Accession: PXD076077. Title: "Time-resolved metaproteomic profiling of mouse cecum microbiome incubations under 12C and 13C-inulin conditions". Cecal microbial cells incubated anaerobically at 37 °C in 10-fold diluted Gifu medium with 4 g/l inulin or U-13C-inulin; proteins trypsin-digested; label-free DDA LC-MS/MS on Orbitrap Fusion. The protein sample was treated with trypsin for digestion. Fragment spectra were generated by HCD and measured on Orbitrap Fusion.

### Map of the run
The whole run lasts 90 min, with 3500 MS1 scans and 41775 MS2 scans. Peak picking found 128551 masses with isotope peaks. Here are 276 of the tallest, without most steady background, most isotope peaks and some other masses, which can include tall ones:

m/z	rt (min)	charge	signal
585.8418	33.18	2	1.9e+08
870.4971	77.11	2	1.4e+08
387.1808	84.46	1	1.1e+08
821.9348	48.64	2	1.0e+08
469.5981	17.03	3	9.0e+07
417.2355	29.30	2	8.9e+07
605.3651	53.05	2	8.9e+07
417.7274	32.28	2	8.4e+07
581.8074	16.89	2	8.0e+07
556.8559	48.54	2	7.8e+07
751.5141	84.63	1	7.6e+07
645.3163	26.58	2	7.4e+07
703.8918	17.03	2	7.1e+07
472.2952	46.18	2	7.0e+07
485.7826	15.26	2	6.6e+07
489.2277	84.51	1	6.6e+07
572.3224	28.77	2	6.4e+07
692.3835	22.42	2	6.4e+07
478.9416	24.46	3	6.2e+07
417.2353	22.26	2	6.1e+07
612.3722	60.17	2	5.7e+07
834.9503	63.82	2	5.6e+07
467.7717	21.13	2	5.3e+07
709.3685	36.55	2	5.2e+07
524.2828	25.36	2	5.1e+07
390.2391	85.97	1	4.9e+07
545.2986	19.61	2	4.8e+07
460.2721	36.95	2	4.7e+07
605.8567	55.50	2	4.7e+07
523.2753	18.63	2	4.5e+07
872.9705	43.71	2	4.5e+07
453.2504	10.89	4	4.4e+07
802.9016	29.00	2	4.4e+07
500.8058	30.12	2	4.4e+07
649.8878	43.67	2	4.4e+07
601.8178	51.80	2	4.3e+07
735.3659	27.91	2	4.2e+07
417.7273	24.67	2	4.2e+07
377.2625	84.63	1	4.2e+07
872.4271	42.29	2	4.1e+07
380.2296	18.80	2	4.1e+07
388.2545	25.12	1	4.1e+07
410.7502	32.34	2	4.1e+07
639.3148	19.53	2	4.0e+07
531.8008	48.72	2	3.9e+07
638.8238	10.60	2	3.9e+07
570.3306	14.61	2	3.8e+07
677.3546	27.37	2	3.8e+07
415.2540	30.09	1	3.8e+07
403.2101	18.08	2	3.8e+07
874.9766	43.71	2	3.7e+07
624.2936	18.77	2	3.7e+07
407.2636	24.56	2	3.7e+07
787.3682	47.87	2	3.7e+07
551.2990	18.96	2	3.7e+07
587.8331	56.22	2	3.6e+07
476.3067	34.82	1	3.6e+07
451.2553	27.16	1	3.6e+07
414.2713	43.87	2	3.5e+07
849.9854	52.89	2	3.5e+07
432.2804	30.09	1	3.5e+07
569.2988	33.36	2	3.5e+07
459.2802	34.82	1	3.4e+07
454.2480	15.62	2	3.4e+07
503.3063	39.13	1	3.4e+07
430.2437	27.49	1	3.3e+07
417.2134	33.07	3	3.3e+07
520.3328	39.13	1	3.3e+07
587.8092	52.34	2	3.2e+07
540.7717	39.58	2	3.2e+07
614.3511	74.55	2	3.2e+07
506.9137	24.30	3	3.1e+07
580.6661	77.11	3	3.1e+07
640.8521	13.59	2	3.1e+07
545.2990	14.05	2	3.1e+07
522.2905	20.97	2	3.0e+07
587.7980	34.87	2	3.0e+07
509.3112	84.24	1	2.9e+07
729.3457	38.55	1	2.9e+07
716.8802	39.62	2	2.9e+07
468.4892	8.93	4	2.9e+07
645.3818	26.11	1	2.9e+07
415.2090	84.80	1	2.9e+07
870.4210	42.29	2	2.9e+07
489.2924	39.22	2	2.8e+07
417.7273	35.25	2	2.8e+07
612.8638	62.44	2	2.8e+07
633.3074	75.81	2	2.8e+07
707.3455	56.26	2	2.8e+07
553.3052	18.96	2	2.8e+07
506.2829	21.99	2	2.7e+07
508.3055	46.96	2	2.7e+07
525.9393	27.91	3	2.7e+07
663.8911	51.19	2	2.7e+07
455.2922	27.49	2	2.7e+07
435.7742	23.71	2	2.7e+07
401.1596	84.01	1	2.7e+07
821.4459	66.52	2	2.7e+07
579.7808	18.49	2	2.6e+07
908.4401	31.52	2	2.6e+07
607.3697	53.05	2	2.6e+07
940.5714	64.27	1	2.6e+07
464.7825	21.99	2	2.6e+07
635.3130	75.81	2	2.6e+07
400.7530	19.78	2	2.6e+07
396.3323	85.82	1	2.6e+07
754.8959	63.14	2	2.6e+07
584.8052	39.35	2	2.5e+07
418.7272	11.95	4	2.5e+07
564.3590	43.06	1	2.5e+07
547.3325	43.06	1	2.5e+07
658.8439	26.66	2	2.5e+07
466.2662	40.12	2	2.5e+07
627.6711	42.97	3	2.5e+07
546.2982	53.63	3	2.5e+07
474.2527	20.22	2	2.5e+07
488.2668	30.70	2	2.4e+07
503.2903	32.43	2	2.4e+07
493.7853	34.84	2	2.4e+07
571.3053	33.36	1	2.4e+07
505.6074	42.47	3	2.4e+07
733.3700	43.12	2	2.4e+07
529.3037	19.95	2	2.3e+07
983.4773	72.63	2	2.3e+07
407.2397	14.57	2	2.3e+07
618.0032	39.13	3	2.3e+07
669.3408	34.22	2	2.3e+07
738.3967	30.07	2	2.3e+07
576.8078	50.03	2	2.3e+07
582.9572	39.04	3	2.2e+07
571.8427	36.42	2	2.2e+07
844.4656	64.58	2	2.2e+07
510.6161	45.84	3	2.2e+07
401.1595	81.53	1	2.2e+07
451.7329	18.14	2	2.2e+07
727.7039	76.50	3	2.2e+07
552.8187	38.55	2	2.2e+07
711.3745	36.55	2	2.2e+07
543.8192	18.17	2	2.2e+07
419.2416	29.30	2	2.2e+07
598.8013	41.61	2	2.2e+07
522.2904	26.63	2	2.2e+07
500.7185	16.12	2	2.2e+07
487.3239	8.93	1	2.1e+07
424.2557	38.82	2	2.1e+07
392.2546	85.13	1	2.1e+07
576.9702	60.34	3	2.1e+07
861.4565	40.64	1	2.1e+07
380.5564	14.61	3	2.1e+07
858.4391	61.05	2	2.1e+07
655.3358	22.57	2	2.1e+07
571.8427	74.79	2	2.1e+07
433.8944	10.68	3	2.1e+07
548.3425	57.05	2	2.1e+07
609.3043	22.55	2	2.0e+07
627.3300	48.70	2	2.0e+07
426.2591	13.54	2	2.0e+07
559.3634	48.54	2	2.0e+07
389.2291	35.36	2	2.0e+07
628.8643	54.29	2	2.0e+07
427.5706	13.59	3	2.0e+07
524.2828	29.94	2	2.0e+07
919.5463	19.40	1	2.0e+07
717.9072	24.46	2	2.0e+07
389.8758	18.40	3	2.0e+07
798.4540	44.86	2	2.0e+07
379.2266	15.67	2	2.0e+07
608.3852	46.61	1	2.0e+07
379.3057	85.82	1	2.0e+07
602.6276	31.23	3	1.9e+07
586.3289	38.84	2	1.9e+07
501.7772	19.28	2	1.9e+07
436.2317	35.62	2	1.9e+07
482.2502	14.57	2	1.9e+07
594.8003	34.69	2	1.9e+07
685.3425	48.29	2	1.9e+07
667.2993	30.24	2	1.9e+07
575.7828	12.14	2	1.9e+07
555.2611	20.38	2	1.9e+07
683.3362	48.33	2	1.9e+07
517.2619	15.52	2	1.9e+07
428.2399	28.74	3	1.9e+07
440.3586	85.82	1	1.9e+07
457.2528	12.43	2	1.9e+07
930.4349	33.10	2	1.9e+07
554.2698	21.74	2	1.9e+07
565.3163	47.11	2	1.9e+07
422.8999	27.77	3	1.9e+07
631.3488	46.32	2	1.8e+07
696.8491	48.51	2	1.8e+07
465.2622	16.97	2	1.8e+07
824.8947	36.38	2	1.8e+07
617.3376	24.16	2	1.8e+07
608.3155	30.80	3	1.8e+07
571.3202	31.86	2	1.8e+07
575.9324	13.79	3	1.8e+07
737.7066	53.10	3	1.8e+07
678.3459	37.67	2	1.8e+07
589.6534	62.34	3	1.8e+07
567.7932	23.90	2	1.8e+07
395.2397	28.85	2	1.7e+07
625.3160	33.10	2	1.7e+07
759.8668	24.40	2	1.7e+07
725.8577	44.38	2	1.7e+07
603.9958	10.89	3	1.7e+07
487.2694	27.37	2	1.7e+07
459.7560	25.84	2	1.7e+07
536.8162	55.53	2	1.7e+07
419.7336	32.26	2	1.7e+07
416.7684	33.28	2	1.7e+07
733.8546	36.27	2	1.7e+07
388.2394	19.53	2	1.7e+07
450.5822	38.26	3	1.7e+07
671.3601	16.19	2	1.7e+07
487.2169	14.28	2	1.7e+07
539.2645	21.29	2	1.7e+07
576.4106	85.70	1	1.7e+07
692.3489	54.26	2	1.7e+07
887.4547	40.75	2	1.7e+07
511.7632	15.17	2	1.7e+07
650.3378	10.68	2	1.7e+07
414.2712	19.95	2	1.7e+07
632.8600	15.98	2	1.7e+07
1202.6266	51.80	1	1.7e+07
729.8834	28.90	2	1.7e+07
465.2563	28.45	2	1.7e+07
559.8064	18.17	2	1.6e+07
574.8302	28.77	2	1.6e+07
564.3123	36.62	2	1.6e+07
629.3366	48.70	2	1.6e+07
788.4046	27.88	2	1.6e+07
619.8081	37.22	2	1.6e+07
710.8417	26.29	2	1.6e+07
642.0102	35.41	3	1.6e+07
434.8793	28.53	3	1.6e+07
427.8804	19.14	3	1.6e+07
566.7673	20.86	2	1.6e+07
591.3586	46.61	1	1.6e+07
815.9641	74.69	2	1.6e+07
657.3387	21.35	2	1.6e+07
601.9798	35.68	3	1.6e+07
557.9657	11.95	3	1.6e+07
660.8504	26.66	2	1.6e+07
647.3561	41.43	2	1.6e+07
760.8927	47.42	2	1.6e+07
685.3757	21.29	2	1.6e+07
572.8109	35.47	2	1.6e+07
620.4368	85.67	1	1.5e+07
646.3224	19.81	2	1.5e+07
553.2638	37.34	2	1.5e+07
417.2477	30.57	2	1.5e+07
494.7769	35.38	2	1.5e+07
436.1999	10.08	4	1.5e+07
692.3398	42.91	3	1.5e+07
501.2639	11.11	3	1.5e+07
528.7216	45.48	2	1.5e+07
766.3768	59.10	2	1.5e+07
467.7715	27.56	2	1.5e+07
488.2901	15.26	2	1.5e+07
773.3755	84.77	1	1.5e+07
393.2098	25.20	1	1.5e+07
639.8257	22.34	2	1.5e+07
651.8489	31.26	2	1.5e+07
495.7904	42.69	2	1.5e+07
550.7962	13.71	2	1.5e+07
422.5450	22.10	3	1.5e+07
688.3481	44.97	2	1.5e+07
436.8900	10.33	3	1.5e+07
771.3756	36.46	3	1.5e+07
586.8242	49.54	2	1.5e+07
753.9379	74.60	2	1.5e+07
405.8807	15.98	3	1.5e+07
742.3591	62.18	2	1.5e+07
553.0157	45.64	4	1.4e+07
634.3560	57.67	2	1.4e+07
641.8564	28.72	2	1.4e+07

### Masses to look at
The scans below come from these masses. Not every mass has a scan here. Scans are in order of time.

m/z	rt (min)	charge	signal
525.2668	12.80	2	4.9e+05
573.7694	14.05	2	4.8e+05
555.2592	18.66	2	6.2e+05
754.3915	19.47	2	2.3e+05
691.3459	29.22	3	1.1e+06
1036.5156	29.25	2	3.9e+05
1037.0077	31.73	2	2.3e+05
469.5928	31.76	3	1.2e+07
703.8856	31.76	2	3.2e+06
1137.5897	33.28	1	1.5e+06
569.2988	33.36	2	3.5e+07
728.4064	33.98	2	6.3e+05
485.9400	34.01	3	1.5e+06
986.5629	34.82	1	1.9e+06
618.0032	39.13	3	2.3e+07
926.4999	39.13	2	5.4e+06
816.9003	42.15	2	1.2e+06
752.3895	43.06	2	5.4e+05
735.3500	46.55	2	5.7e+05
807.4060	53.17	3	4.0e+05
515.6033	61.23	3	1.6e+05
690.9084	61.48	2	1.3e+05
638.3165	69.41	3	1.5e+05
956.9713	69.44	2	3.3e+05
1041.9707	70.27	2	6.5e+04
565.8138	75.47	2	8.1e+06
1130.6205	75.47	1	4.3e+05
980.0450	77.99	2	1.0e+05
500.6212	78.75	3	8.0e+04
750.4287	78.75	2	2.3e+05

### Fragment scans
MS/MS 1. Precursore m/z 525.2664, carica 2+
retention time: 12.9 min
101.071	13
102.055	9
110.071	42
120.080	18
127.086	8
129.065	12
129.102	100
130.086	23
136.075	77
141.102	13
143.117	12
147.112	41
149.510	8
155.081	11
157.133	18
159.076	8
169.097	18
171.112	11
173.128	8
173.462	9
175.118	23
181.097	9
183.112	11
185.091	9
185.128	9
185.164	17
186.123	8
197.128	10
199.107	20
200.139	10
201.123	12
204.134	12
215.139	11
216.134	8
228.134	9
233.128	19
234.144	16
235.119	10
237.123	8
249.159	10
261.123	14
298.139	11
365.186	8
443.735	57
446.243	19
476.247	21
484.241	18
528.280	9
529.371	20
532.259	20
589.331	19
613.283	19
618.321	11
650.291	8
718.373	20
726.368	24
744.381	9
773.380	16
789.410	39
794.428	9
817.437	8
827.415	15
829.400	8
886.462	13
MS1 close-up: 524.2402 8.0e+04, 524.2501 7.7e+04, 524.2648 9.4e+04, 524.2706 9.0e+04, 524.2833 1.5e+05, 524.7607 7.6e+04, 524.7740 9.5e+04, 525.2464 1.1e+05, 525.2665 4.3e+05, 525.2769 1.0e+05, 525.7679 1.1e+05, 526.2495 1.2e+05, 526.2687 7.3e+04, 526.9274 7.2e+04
Top hit: YPAEISGGQK, confident, 98%
Fragment ions: y1-H2O 129.102 | imm Y 136.075 | y9^2 443.735 | y1 147.112 | y8 789.410 | y1-NH3 130.086 | y5 476.247 | y7 718.373 | a2 233.128 | y6 589.331 | b2 261.123 | y9 886.462 | imm Q 101.071 | int(PAE) 298.139 | imm E 102.055

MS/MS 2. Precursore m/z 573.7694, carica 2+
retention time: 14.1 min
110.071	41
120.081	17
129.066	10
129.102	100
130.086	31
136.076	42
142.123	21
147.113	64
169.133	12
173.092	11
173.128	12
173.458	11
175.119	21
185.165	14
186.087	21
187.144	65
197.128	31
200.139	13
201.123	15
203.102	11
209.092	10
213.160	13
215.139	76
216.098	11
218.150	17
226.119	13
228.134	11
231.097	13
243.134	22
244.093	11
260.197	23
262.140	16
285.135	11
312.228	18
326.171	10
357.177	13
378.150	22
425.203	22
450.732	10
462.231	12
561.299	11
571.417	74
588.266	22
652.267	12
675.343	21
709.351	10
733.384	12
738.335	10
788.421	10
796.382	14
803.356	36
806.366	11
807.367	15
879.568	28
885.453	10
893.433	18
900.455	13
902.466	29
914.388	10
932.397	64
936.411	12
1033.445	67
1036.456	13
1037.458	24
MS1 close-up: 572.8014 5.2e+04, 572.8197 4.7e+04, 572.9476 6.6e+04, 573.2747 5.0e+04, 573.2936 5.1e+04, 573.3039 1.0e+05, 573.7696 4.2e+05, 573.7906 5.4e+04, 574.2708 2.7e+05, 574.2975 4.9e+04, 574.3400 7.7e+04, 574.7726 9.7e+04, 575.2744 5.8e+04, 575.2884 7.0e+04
Top hit: ITESQYYDK, confident, 99%
Fragment ions: y1-H2O 129.102 | b2 215.139 | y8 1033.445 | a2 187.144 | y1 147.113 | y7 932.397 | imm Y 136.076 | y6 803.356 | b2-H2O 197.128 | y1-NH3 130.086 | y3 425.203 | y4 588.266 | y2 262.140 | y7-H2O 914.388 | b3-H2O 326.171

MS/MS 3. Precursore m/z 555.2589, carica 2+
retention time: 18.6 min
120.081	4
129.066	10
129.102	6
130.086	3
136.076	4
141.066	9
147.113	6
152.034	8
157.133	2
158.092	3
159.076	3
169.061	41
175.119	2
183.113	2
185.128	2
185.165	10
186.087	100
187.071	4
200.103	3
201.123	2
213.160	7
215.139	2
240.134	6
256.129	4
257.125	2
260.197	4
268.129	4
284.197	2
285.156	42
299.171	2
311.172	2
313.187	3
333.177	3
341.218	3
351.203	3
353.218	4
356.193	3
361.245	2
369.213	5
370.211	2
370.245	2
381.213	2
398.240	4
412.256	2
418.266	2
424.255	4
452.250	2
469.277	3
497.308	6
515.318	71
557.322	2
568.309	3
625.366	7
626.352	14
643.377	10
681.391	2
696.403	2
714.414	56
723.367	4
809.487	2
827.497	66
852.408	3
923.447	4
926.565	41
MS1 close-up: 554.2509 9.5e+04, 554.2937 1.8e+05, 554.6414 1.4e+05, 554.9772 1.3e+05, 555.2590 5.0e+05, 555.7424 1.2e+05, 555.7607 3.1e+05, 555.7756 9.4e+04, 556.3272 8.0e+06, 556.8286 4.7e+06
Top hit: ADAENYLGEK, probable, 90%
Fragment ions: b2-H2O 169.061 | y1 147.113 | y1-H2O 129.102 | y6 723.367 | imm Y 136.076 | b2 187.071 | y8 923.447 | y1-NH3 130.086 | a2 159.076 | y3 333.177 | y7 852.408

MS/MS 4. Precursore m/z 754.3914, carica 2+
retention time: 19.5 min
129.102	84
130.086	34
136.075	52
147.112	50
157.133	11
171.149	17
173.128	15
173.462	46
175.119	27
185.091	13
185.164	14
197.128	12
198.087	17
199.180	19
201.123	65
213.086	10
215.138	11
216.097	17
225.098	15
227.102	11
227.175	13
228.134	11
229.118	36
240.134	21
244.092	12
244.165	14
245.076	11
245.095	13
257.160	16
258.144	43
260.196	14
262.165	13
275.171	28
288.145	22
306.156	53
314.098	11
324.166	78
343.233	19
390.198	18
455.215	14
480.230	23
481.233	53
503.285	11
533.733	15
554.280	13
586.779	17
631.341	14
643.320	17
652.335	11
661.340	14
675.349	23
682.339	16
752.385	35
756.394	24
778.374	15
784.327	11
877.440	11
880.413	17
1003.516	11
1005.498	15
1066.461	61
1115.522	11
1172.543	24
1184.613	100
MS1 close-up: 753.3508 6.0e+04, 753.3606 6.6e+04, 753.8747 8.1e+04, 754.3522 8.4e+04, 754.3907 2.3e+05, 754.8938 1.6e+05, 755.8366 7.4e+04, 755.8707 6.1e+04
Top hit: VSHPEEVVQLDQK, confident, 99%
Fragment ions: y10 1184.613 | y1-H2O 129.102 | b3 324.166 | b3-H2O 306.156 | y1 147.112 | y2-NH3 258.144 | y1-NH3 130.086 | y2 275.171 | y3 390.198 | y2-H2O 257.160 | int(PEEVVQ) 682.339 | b7 778.374 | b9 1005.498 | y5 631.341 | y11^2 661.340 | int(PEEV) 455.215 | int(PEEVV) 554.280 | y4 503.285 | y11-H2O^2 652.335 | b8 877.440

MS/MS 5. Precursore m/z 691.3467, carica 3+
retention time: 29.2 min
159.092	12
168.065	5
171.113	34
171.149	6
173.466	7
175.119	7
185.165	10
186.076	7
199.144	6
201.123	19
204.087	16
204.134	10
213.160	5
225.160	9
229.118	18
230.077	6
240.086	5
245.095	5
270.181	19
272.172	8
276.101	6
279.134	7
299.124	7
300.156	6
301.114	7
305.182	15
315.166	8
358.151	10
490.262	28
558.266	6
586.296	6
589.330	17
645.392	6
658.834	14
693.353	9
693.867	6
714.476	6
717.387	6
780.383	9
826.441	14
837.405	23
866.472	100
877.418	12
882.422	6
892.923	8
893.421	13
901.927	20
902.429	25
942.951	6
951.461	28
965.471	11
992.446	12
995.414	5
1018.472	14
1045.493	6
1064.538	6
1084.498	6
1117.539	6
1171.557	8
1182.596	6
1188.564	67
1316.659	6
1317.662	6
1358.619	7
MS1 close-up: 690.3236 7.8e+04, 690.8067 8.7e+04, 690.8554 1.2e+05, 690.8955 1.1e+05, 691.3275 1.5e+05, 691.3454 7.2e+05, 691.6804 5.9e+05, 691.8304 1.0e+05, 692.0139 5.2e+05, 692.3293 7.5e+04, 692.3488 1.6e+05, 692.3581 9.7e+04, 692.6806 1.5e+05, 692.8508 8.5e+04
Top hit: AVVENGWKPVDC[+57.0215]QVGQTGK, confident, 99%
Fragment ions: y11 1188.564 | b2 171.113 | y5 490.262 | y17^2 951.461 | y16^2 iso1 902.429 | y15^2 837.405 | y16^2 901.927 | b3 270.181 | int(VE-CO) 201.123 | int(VE) 229.118 | y6 589.330 | y3 305.182 | y12^2 658.834 | y16-NH3^2 893.421 | y9 992.446 | imm W 159.092 | y8 877.418 | int(NGW) 358.151 | y2 204.134 | y14^2 780.383 | y16-H2O^2 892.923 | int(ENG) 301.114 | y17-NH3^2 942.951 | y7 717.387 | int(VV-CO) 171.149 | y12 iso1 1317.662 | y12 1316.659 | int(VV) 199.144

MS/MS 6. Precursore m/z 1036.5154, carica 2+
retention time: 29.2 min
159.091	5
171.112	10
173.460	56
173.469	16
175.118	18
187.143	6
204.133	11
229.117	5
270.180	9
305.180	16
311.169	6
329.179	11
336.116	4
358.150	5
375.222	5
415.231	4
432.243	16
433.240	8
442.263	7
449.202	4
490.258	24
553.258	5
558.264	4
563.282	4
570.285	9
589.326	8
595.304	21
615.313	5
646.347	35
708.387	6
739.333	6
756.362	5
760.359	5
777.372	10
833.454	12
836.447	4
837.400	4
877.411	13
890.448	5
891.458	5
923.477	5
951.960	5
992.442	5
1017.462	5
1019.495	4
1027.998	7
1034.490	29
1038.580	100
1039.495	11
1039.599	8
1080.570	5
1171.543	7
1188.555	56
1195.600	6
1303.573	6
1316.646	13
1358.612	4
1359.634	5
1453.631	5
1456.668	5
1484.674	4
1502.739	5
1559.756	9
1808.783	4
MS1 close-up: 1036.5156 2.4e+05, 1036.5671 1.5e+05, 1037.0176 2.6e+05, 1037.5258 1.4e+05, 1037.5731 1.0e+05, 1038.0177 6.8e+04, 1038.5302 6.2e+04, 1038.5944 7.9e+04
Same neutral mass as scan 5, at another charge and at about the same time. The peaks in common include that scan's y3, y5, y6, y8, y9, y11, y12 and y15^2.
Top hit: AVVENGWKPVDC[+57.0215]QVGQTGK, confident, 99%
Fragment ions: y11 1188.555 | y5 490.258 | y3 305.180 | y12 1316.646 | y8 877.411 | y2 204.133 | b2 171.112 | b6 570.285 | b3 270.180 | y14 1559.756 | y6 589.326 | y4 433.240 | y11-NH3 1171.543 | prec-NH3^2 1027.998 | b7-NH3 739.333 | b11 1195.600 | imm W 159.091 | b7 756.362 | int(NGW) 358.150 | b10 1080.570 | b6-NH3 553.258 | y9 992.442 | y13 1502.739 | y15^2 837.400 | y4-H2O 415.231

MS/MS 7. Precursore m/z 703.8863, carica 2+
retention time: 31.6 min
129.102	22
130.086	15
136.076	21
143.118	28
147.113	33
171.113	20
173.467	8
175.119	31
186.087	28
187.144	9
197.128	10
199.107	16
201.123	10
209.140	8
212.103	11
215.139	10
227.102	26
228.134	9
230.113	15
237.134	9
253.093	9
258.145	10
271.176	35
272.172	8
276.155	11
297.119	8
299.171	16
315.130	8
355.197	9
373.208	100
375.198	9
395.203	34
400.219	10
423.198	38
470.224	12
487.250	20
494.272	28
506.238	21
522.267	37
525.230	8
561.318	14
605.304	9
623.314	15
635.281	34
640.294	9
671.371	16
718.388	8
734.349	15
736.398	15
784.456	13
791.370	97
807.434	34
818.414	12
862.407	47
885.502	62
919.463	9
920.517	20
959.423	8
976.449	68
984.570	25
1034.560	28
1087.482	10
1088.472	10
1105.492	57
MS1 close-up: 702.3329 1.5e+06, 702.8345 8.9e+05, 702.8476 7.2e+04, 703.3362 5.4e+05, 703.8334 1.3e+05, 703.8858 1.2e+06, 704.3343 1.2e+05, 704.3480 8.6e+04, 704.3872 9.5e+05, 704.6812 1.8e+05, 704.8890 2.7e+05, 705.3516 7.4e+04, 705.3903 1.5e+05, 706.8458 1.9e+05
Top hit: LGDHVTLALNPEK, confident, 99%
Fragment ions: y3 373.208 | y8 885.502 | b4 423.198 | b5 522.267 | b8 807.434 | a4 395.203 | y1 147.113 | a5 494.272 | b10 1034.560 | a2 143.118 | int(PE) 227.102 | y9 984.570 | y1-H2O 129.102 | y4 487.250 | b2 171.113 | b9 920.517 | int(PE-CO) 199.107 | y6 671.371 | int(ALN) 299.171 | b7 736.398 | b6 623.314 | y1-NH3 130.086 | y10^2 561.318 | y7 784.456 | y4-NH3 470.224 | y2 276.155 | int(NP) 212.103 | a3 258.145 | int(TL-H2O) 197.128 | int(VT) 201.123 | int(TL) 215.139 | y3-H2O 355.197 | int(LN) 228.134 | int(TL-CO) 187.144 | int(DH) 253.093 | int(HV) 237.134 | b6-H2O 605.304 | int(HV-CO) 209.140 | b7-H2O 718.388

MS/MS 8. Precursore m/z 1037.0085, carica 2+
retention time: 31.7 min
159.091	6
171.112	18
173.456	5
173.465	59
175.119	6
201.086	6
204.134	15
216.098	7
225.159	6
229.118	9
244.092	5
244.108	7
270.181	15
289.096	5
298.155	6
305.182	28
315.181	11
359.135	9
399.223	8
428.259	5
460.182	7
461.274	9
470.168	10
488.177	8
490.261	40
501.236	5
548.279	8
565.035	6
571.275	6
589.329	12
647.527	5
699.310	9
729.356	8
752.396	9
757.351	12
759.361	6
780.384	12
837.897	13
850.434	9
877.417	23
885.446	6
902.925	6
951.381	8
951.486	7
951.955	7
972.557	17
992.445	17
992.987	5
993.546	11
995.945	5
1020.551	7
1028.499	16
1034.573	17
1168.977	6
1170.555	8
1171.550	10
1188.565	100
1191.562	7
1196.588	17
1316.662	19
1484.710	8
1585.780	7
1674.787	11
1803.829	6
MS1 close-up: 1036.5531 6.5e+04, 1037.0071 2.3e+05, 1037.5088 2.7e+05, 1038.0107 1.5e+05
Against scan 5, the neutral mass is about 0.98 Da heavier. The peaks in common include scan 5's y3, y5, y6, y8, y9, y11, y12 and y14^2. Moved by the same mass, divided by the ion's charge: scan 5's y15^2 to 837.897, y17^2 to 951.955.
Top hit: AVVEN[+0.9840]GWKPVDC[+57.0215]QVGQTGK, confident, 99%
Fragment ions: y11 1188.565 | y5 490.261 | y3 305.182 | y8 877.417 | y12 1316.662 | b2 171.112 | y9 992.445 | b11 1196.588 | prec-NH3^2 1028.499 | b3 270.181 | y2 204.134 | y15^2 837.897 | y14^2 780.384 | y6 589.329 | b7 757.351 | y15 1674.787 | int(WK) 315.181 | y11-H2O iso1 1171.550 | int(PVDC[+57.0215]QV) 699.310 | int(N[+0.9840]GW) 359.135 | int(VE) 229.118 | b4 399.223 | y11-H2O 1170.555 | int(EN[+0.9840]GW) 488.177 | a7 729.356 | int(GW) 244.108 | y17^2 951.955 | imm W 159.091 | y16 1803.829 | b6 571.275 | b8 885.446 | int(C[+57.0215]Q) 289.096

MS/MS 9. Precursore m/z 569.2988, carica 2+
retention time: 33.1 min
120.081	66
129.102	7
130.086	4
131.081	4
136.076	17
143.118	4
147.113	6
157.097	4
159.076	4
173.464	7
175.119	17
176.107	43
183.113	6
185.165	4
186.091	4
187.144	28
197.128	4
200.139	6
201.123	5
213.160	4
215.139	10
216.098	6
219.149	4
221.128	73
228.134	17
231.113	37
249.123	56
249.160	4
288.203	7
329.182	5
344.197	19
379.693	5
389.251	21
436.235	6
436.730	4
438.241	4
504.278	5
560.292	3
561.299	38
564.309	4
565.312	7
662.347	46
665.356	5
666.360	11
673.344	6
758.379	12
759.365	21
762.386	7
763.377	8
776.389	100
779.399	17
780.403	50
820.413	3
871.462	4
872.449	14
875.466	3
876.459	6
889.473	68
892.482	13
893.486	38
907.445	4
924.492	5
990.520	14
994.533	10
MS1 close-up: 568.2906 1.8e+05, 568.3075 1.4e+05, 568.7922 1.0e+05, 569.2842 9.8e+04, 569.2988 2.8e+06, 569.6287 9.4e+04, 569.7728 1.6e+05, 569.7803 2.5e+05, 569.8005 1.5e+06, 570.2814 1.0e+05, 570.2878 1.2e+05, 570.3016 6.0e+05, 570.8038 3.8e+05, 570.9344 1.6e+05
Top hit: FTINTGDTIR, confident, 99%
Fragment ions: y7 776.389 | a2 221.128 | y8 889.473 | imm F 120.081 | b2 249.123 | y6 662.347 | y5 561.299 | b2-H2O 231.113 | int(TI-CO) 187.144 | y3 389.251 | y7-NH3 759.365 | b3-H2O 344.197 | int(IN) 228.134 | y1 175.119 | y9 990.520 | y8-NH3 872.449 | y7-H2O 758.379 | int(TI) 215.139 | y2 288.203 | int(IN-CO) 200.139 | y8-H2O^2 436.235 | int(NT) 216.098 | y4 504.278 | y7-H2O^2 379.693 | int(TIN) 329.182 | y8-NH3^2 436.730 | int(TG-CO) 131.081 | int(TI-H2O) 197.128 | int(TG) 159.076 | y8-H2O 871.462 | prec-H2O^2 560.292

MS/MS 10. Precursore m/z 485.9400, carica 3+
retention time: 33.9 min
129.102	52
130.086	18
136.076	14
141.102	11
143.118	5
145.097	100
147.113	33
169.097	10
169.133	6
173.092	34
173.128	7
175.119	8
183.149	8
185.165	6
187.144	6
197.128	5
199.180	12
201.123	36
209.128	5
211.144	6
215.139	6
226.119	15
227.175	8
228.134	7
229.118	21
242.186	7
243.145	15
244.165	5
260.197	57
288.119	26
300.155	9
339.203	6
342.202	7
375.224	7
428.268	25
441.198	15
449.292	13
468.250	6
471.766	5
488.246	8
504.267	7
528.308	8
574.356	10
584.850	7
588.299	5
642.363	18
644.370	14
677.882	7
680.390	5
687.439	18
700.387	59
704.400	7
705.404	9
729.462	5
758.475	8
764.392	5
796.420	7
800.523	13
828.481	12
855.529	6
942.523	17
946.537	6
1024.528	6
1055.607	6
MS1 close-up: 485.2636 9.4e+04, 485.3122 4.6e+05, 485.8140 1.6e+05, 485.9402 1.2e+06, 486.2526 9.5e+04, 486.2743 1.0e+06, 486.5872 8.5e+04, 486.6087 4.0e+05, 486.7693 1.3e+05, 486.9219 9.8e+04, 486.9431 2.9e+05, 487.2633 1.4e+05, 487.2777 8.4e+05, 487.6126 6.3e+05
Top hit: TADLLNKPVEDLK, confident, 99%
Fragment ions: a2 145.097 | y6 700.387 | y2 260.197 | y1-H2O 129.102 | int(DL-CO) 201.123 | b2 173.092 | y1 147.113 | b3 288.119 | int(DL) 229.118 | y1-NH3 130.086 | y11^2 642.363 | y8 942.523 | int(NK) 243.145 | int(PVED) 441.198 | int(LL-CO) 199.180 | y7 828.481 | int(ADL) 300.155 | int(LL) 227.175 | y9^2 528.308 | y10^2 584.850 | y12^2 677.882 | y3 375.224 | y4 504.267 | int(LN) 228.134 | y2-H2O 242.186 | int(DLL) 342.202 | y9 1055.607 | int(PV-CO) 169.133 | int(PV) 197.128 | y8^2 471.766

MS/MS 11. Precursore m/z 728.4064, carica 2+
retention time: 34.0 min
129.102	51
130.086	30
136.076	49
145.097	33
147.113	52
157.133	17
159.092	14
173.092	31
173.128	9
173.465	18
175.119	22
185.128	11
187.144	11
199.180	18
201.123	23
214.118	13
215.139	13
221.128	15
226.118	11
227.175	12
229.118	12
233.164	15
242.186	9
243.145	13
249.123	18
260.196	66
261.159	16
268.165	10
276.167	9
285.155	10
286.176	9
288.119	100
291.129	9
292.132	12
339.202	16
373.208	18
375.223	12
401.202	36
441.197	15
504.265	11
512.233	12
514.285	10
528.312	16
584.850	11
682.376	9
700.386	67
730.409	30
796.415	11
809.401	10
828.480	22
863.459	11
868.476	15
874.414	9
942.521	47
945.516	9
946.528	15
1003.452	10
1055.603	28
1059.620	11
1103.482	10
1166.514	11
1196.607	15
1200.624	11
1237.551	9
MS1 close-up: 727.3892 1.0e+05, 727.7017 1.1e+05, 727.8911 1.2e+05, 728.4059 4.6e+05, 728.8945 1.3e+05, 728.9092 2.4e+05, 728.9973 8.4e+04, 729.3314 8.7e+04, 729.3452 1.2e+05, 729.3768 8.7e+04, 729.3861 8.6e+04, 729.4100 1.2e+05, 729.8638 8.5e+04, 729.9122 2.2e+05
The same neutral mass as scan 10, at another charge and at about the same time. Shared peaks include that scan's y3, y4, y6, y7, y8, y9, y9^2 and y10^2.
Top hit: TADLLNKPVEDLK, confident, 99%
Fragment ions: b3 288.119 | y6 700.386 | y2 260.196 | y1 147.113 | y1-H2O 129.102 | y8 942.521 | b4 401.202 | a2 145.097 | b2 173.092 | y1-NH3 130.086 | y9 1055.603 | int(DL-CO) 201.123 | y7 828.480 | a4 373.208 | int(LL-CO) 199.180 | y9^2 528.312 | int(PVED) 441.197 | b11 1196.607 | int(NK) 243.145 | y3 375.223 | int(LL) 227.175 | int(DL) 229.118 | y4 504.265 | y10^2 584.850 | b5 514.285 | y6-H2O 682.376 | y2-H2O 242.186

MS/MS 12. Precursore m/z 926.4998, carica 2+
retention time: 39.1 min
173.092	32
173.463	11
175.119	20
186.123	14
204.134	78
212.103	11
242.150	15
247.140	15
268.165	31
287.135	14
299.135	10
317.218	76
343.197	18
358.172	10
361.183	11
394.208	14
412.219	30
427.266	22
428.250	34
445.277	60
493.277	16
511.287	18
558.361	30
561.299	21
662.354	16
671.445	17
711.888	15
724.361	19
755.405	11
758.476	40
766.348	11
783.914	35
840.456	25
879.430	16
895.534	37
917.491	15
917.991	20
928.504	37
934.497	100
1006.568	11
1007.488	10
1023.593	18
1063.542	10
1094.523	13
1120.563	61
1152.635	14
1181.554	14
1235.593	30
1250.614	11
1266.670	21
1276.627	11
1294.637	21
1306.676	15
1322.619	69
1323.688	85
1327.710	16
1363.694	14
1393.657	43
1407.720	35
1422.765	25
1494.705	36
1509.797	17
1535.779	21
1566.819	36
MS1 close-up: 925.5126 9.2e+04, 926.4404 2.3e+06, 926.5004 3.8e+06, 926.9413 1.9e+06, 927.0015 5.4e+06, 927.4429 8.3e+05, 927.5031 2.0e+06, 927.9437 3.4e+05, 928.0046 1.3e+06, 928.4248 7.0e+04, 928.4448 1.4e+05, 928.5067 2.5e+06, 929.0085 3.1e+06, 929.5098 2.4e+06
Top hit: ATIGSVGNEQHSLIQLGK, confident, 99%
Fragment ions: y12 1323.688 | y2 204.134 | y3 317.218 | y4 445.277 | y7 758.476 | y8 895.534 | y15 1566.819 | b14 1407.720 | y15^2 783.914 | y4-NH3 428.250 | b2 173.092 | b3-H2O 268.165 | b5-H2O 412.219 | y5 558.361 | y16^2 840.456 | y13 1422.765 | y4-H2O 427.266 | b13 1294.637 | b15 1535.779 | y11 1266.670 | prec-NH3^2 917.991 | b6-H2O 511.287 | y9 1023.593 | b4 343.197 | y6 671.445 | y14 1509.797 | y12^2 662.354 | prec-H2O^2 917.491 | y13^2 711.888 | y12-NH3 1306.676 | int(IQ) 242.150 | y2-H2O 186.123 | b12 1181.554 | y10 1152.635 | b11 1094.523 | y14^2 755.405 | y9-NH3 1006.568 | b13-H2O 1276.627 | int(SVGN) 358.172

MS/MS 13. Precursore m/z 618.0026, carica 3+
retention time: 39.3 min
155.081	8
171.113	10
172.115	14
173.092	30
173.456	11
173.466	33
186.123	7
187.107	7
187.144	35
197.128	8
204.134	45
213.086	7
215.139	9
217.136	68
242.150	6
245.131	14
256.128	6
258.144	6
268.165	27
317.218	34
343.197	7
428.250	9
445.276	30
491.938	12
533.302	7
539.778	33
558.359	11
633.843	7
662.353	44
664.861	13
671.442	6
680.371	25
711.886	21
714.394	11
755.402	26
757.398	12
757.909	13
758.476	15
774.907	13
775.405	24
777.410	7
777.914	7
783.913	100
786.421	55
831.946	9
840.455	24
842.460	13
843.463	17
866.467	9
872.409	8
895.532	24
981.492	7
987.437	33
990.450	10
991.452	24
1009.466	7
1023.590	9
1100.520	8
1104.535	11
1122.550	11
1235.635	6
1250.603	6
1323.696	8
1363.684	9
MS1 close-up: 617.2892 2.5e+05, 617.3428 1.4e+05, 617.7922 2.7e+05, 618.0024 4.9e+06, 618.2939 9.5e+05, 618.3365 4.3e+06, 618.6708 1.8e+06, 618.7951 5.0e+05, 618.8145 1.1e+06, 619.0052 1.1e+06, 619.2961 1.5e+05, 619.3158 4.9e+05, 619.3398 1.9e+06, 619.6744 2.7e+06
The same neutral mass as scan 12, at another charge and at about the same time. The peaks in common include scan 12's y8, y9, y12, y12^2, y13^2, y14^2, y15^2 and y16^2.
Top hit: ATIGSVGNEQHSLIQLGK, confident, 99%
Fragment ions: y15^2 783.913 | y2 204.134 | y12^2 662.353 | int(TI-CO) 187.144 | y3 317.218 | y4 445.276 | b2 173.092 | b3-H2O 268.165 | y14^2 755.402 | y8 895.532 | y16^2 840.455 | y15-NH3^2 775.405 | y13^2 711.886 | y7 758.476 | y15-H2O^2 774.907 | y5 558.359 | int(IG) 171.113 | y4-NH3 428.250 | y9 1023.590 | y16-NH3^2 831.946 | int(TI) 215.139 | y12 1323.696 | int(TI-H2O) 197.128 | b2-H2O 155.081 | y11^2 633.843 | y2-H2O 186.123 | y2-NH3 187.107 | b4 343.197 | int(IQ) 242.150 | y6 671.442 | int(IGS) 258.144

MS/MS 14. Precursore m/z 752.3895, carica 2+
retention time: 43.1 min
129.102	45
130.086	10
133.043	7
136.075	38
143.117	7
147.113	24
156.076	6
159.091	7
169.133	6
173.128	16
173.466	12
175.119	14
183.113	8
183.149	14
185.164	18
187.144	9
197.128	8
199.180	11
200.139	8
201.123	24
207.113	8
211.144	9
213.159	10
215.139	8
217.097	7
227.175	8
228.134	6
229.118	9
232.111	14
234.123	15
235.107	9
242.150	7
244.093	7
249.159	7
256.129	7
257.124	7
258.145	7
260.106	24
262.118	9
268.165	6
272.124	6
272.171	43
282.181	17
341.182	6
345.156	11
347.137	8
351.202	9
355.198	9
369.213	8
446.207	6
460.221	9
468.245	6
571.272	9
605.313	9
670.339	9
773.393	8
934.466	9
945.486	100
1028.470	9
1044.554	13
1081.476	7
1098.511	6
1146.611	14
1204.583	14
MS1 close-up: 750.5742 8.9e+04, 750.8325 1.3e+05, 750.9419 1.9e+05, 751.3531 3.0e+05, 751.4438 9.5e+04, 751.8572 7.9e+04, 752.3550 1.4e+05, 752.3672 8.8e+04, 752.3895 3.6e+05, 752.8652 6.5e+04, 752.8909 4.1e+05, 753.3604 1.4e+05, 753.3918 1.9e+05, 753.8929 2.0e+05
Top hit: ISVC[+57.0215]VPSGVTEVEK, probable, 90%
Fragment ions: y9 945.486 | y1-H2O 129.102 | b2 201.123 | y1 147.113 | b3-H2O 282.181 | a2 173.128 | y11 1204.583 | y10 1044.554 | y1-NH3 130.086 | y5 605.313 | b4 460.221 | int(PSGVTE) 571.272 | b2-H2O 183.113 | int(SVC[+57.0215]) 347.137 | y2-H2O 258.145 | imm C(cam) 133.043 | int(VPSG) 341.182 | int(SVC[+57.0215]V) 446.207

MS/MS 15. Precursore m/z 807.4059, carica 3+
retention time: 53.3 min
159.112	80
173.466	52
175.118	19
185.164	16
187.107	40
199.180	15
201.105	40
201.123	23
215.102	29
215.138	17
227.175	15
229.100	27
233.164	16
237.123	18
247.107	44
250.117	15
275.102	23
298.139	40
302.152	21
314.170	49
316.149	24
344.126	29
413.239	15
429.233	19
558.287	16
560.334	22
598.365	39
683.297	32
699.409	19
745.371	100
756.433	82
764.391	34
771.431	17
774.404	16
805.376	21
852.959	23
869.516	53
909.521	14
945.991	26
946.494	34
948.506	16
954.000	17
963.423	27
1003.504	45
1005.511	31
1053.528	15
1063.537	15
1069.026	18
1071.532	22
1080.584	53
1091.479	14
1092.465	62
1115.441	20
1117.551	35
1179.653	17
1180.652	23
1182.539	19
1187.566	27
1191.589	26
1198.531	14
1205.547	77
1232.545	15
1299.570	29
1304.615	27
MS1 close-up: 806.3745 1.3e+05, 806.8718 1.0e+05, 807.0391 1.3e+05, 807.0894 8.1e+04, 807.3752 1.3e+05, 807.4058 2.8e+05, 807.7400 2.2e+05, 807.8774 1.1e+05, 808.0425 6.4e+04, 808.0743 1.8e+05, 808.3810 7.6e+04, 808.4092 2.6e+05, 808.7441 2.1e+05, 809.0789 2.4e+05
Top hit: SVPMDGEYGLHDIHIGTPAVVGR, possible, 50%; alternatively SVPMDGEYGLHDLHIGTPAVVGR, possible, 50%
Fragment ions (first sequence): y21^3 745.371 | y8 756.433 | a2 159.112 | y9 869.516 | y19^2 1003.504 | b2 187.107 | y6 598.365 | y21^2 1117.551 | y18^2 iso1 946.494 | int(PMD) 344.126 | y18^2 945.991 | y16^2 852.959 | y11^2 560.334 | y1 175.118 | y7 699.409 | y20^2 1069.026 | y15^2 771.431

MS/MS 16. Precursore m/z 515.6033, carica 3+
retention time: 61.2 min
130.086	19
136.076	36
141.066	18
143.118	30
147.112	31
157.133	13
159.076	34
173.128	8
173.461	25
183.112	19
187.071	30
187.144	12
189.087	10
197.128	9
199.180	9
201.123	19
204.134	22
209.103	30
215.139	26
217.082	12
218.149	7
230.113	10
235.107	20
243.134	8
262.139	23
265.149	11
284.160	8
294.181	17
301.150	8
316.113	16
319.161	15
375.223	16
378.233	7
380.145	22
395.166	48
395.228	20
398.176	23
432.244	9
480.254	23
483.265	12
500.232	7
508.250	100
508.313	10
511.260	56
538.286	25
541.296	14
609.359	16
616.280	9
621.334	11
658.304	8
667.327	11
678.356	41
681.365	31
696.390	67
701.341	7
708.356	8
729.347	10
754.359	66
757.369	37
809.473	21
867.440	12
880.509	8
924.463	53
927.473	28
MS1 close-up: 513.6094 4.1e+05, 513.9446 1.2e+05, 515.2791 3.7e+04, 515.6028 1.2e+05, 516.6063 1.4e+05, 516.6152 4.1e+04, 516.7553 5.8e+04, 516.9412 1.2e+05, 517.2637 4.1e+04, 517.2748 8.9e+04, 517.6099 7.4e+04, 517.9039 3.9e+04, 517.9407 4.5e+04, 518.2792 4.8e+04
Top hit: HAADILGLSEYLDK, confident, 99%
Fragment ions: b5 508.250 | y6 754.359 | y8 924.463 | b4 395.166 | b7 678.356 | imm Y 136.076 | y1 147.112 | b2 209.103 | y4 538.286 | y2 262.139 | a5 480.254 | int(SEY) 380.145 | y1-NH3 130.086 | y3 375.223 | y7 867.440 | b6 621.334 | y5 667.327

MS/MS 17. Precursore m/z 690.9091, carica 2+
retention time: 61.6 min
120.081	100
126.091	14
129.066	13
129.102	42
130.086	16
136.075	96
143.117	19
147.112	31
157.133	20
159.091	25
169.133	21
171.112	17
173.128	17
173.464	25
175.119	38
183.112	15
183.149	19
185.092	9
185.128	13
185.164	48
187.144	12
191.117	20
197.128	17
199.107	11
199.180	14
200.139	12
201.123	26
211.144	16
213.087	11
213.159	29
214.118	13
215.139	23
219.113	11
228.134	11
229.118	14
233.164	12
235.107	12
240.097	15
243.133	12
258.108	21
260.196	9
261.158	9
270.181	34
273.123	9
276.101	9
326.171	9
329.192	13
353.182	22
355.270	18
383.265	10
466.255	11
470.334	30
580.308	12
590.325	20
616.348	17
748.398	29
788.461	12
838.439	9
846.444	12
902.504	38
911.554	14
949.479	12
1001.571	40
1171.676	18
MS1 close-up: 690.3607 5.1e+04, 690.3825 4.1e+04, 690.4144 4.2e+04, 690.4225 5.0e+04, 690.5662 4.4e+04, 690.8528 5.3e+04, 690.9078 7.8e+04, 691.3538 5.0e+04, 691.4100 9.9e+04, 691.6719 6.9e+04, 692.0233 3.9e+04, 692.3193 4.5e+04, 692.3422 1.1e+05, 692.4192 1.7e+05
Top hit: EQLVELAQPLLK, probable, 90%
Fragment ions: y1-H2O 129.102 | y1 147.112 | y4 470.334 | b3-H2O 353.182 | b2 258.108 | y3-H2O 355.270 | y1-NH3 130.086 | b2-H2O 240.097 | y8 911.554 | y2 260.196

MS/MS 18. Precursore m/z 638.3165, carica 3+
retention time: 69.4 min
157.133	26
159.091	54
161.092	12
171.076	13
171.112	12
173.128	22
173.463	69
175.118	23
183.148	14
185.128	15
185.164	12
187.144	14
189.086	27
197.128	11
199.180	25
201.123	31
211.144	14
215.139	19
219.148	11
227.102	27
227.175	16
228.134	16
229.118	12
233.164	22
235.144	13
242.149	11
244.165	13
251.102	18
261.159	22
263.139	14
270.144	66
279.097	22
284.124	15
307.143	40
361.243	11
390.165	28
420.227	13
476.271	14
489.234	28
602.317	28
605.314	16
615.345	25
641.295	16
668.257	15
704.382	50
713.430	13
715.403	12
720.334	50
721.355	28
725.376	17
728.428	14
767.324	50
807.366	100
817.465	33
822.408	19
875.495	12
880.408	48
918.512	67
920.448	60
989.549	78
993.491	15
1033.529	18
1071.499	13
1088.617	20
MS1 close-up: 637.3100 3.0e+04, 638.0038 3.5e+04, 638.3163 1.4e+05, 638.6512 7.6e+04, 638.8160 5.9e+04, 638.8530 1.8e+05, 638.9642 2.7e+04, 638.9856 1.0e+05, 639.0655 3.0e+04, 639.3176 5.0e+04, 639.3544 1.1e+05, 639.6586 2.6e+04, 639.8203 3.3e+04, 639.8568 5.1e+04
Top hit: YDPEYVIILSGDQIC[+57.0215]K, confident, 99%
Fragment ions: y7 807.366 | y8 920.448 | y6 720.334 | b6 767.324 | b7 880.408 | y2 307.143 | int(PEY) 390.165 | int(PEYVI) 602.317 | int(PEYV) 489.234 | b2 279.097 | y9 1033.529 | a2 251.102 | b8 993.491 | b5 668.257 | y3 420.227 | int(PEYVII) 715.403

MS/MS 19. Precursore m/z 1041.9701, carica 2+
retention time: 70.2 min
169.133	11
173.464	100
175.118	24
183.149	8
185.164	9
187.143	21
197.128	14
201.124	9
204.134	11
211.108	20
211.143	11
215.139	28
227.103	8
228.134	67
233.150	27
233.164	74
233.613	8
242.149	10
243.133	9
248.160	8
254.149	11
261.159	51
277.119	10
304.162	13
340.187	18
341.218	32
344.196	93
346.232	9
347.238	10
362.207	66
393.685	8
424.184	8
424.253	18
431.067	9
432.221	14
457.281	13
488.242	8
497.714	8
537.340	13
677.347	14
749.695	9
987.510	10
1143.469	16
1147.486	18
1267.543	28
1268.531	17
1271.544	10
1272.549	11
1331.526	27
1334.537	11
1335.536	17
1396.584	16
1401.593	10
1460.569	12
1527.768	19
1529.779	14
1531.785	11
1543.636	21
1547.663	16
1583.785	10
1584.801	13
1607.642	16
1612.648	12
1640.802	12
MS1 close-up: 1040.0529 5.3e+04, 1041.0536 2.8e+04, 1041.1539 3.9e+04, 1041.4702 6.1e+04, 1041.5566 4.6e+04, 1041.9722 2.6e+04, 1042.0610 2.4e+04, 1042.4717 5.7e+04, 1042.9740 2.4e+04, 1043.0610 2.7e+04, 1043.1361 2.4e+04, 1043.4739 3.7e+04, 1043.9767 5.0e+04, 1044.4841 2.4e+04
Top hit: FITIFEGMTDNAYM[+15.9949]QER with an M+1 precursor, probable, 95%
Fragment ions: b3-H2O 344.196 | a2 233.164 | b3 362.207 | b2 261.159 | y11 1331.526 | y1 175.118 | y13-CH4SO 1543.636 | y12-CH4SO 1396.584 | y9 1143.469 | y13 1607.642 | y3 432.221 | b4-H2O 457.281 | y2 304.162 | y12 1460.569

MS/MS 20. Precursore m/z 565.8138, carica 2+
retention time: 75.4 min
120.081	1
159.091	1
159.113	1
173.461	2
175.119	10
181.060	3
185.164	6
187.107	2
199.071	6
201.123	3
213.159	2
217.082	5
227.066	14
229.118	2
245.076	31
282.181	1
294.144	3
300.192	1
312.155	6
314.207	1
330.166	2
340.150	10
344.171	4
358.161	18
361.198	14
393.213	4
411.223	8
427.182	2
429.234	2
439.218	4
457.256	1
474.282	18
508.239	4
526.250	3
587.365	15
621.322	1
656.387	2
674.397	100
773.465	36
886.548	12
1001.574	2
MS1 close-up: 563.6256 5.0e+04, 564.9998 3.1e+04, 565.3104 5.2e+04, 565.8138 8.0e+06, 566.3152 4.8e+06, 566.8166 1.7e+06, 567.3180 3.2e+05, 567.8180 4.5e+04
Top hit: EDLVSLLWR, confident, 99%
Fragment ions: y5 674.397 | y6 773.465 | b2 245.076 | b3 358.161 | y3 474.282 | y4 587.365 | b2-H2O 227.066 | y2 361.198 | y7 886.548 | b3-H2O 340.150 | y1 175.119 | int(LV-CO) 185.164 | a2 217.082 | b4-H2O 439.218 | y2-NH3 344.171 | b5-H2O 526.250 | int(SL) 201.123 | y8 1001.574 | int(VS) 187.107 | int(LV) 213.159 | y5-H2O 656.387 | int(DL) 229.118 | a3 330.166 | int(LVS-H2O) 282.181 | y3-NH3 457.256 | int(VS-CO) 159.113 | int(LVS) 300.192 | imm W 159.091 | int(SLL) 314.207

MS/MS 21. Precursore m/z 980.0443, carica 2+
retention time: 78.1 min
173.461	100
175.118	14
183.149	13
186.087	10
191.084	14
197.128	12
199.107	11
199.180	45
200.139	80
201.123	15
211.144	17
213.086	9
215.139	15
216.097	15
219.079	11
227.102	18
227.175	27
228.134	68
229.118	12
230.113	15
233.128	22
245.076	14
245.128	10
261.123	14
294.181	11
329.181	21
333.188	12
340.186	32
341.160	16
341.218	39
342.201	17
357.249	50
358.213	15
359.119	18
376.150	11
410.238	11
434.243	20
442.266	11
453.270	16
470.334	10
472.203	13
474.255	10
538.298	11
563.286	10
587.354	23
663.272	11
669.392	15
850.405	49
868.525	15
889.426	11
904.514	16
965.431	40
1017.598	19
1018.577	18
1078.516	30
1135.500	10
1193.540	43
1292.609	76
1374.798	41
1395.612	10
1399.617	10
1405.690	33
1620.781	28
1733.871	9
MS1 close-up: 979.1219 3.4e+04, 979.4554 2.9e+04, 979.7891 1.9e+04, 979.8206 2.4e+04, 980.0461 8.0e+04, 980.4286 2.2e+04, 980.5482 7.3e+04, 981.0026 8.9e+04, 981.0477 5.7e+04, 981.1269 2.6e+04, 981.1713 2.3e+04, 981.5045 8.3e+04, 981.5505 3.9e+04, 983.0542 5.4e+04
Top hit: LLDDQPFLIETGFIPIK, probable, 90%
Fragment ions: y3 357.249 | a2 199.180 | y12 1374.798 | b2 227.175 | y9 1017.598 | b3 342.201 | y8 904.514 | y4 470.334

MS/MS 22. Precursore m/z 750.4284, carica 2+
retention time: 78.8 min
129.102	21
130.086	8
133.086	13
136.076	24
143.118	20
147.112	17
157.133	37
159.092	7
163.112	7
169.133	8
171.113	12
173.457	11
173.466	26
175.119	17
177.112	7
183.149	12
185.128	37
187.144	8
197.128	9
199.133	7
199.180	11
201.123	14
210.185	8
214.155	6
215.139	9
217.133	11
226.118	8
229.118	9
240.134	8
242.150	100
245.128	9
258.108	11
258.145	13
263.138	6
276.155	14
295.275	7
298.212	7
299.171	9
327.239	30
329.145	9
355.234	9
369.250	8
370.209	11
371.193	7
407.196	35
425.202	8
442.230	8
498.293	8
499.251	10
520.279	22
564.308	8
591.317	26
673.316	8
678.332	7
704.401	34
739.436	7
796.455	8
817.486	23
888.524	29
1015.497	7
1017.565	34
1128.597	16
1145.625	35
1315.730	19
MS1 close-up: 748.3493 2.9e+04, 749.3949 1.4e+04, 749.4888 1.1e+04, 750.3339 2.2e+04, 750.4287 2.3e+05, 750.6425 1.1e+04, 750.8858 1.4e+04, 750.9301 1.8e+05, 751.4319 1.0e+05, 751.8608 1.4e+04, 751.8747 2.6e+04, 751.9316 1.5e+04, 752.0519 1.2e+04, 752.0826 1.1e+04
Top hit: IAGLQEAILAIMEK, confident, 99%
Fragment ions: b3 242.150 | a2 157.133 | b2 185.128 | y3 407.196 | y10 1145.625 | y9 1017.565 | y6 704.401 | a4 327.239 | y8 888.524 | y5 591.317 | y7 817.486 | y4 520.279 | y1-H2O 129.102 | int(GL-CO) 143.118 | y12 1315.730 | y1 147.112 | y10-NH3 1128.597 | y2 276.155 | y2-H2O 258.145 | int(GL) 171.113 | int(AGLQ) 370.209 | int(QE) 258.108 | int(QEA) 329.145 | b4 355.234 | int(GLQ) 299.171 | y10-H2O^2 564.308 | b8 796.455 | int(AILA) 369.250 | int(LQEA) 442.230 | y1-NH3 130.086 | int(LQE) 371.193 | int(AIL) 298.212 | a3 214.155

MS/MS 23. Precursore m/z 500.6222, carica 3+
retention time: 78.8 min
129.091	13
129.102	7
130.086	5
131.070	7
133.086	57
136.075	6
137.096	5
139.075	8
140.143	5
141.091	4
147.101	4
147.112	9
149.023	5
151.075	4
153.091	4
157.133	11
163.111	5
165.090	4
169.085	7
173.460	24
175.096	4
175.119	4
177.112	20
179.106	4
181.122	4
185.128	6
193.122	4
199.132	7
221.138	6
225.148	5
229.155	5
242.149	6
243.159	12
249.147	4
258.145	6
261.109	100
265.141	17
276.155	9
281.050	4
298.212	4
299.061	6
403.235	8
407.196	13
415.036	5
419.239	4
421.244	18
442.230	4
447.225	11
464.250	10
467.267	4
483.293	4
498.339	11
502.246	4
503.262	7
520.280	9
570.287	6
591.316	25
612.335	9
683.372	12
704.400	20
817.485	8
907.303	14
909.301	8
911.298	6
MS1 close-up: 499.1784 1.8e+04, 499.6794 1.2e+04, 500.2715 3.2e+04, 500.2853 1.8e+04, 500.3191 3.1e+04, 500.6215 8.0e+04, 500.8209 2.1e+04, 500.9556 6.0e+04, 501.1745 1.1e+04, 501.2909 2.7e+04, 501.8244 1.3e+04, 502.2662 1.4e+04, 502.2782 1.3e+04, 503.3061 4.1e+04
The same neutral mass as scan 22, at another charge and at about the same time. Shared peaks include that scan's b3, y1, y2, y3, y4, y5, y6 and y7.
Top hit: IAGLQEAILAIMEK, confident, 99%
Fragment ions: y5 591.316 | y6 704.400 | y3 407.196 | b7 683.372 | a2 157.133 | y4 520.280 | y2 276.155 | b6 612.335 | y1 147.112 | y7 817.485 | y1-H2O 129.102 | b3 242.149 | y2-H2O 258.145 | b2 185.128 | y1-NH3 130.086 | int(AIL) 298.212 | b5 483.293 | int(LQEA) 442.230

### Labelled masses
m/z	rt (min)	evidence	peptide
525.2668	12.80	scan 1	YPAEISGGQK
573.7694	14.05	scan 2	ITESQYYDK
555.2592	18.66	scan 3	ADAENYLGEK
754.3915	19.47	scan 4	VSHPEEVVQLDQK
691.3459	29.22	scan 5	AVVENGWKPVDC[+57.0215]QVGQTGK
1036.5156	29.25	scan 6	AVVENGWKPVDC[+57.0215]QVGQTGK
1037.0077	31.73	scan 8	AVVEN[+0.9840]GWKPVDC[+57.0215]QVGQTGK
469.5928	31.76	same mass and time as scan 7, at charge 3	LGDHVTLALNPEK
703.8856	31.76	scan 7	LGDHVTLALNPEK
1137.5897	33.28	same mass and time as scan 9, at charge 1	FTINTGDTIR
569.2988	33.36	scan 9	FTINTGDTIR
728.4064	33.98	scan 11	TADLLNKPVEDLK
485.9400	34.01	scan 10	TADLLNKPVEDLK
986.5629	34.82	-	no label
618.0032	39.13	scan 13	ATIGSVGNEQHSLIQLGK
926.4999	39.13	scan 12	ATIGSVGNEQHSLIQLGK
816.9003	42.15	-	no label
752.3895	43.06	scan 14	ISVC[+57.0215]VPSGVTEVEK
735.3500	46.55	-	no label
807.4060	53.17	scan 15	SVPMDGEYGLHDIHIGTPAVVGR (I or L uncertain)
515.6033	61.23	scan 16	HAADILGLSEYLDK
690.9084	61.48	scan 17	EQLVELAQPLLK
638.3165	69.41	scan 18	YDPEYVIILSGDQIC[+57.0215]K
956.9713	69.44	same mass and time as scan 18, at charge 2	YDPEYVIILSGDQIC[+57.0215]K
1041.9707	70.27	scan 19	FITIFEGMTDNAYM[+15.9949]QER with an M+1 precursor
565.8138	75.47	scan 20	EDLVSLLWR
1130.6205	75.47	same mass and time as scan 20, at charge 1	EDLVSLLWR
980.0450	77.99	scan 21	LLDDQPFLIETGFIPIK
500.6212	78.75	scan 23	IAGLQEAILAIMEK
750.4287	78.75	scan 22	IAGLQEAILAIMEK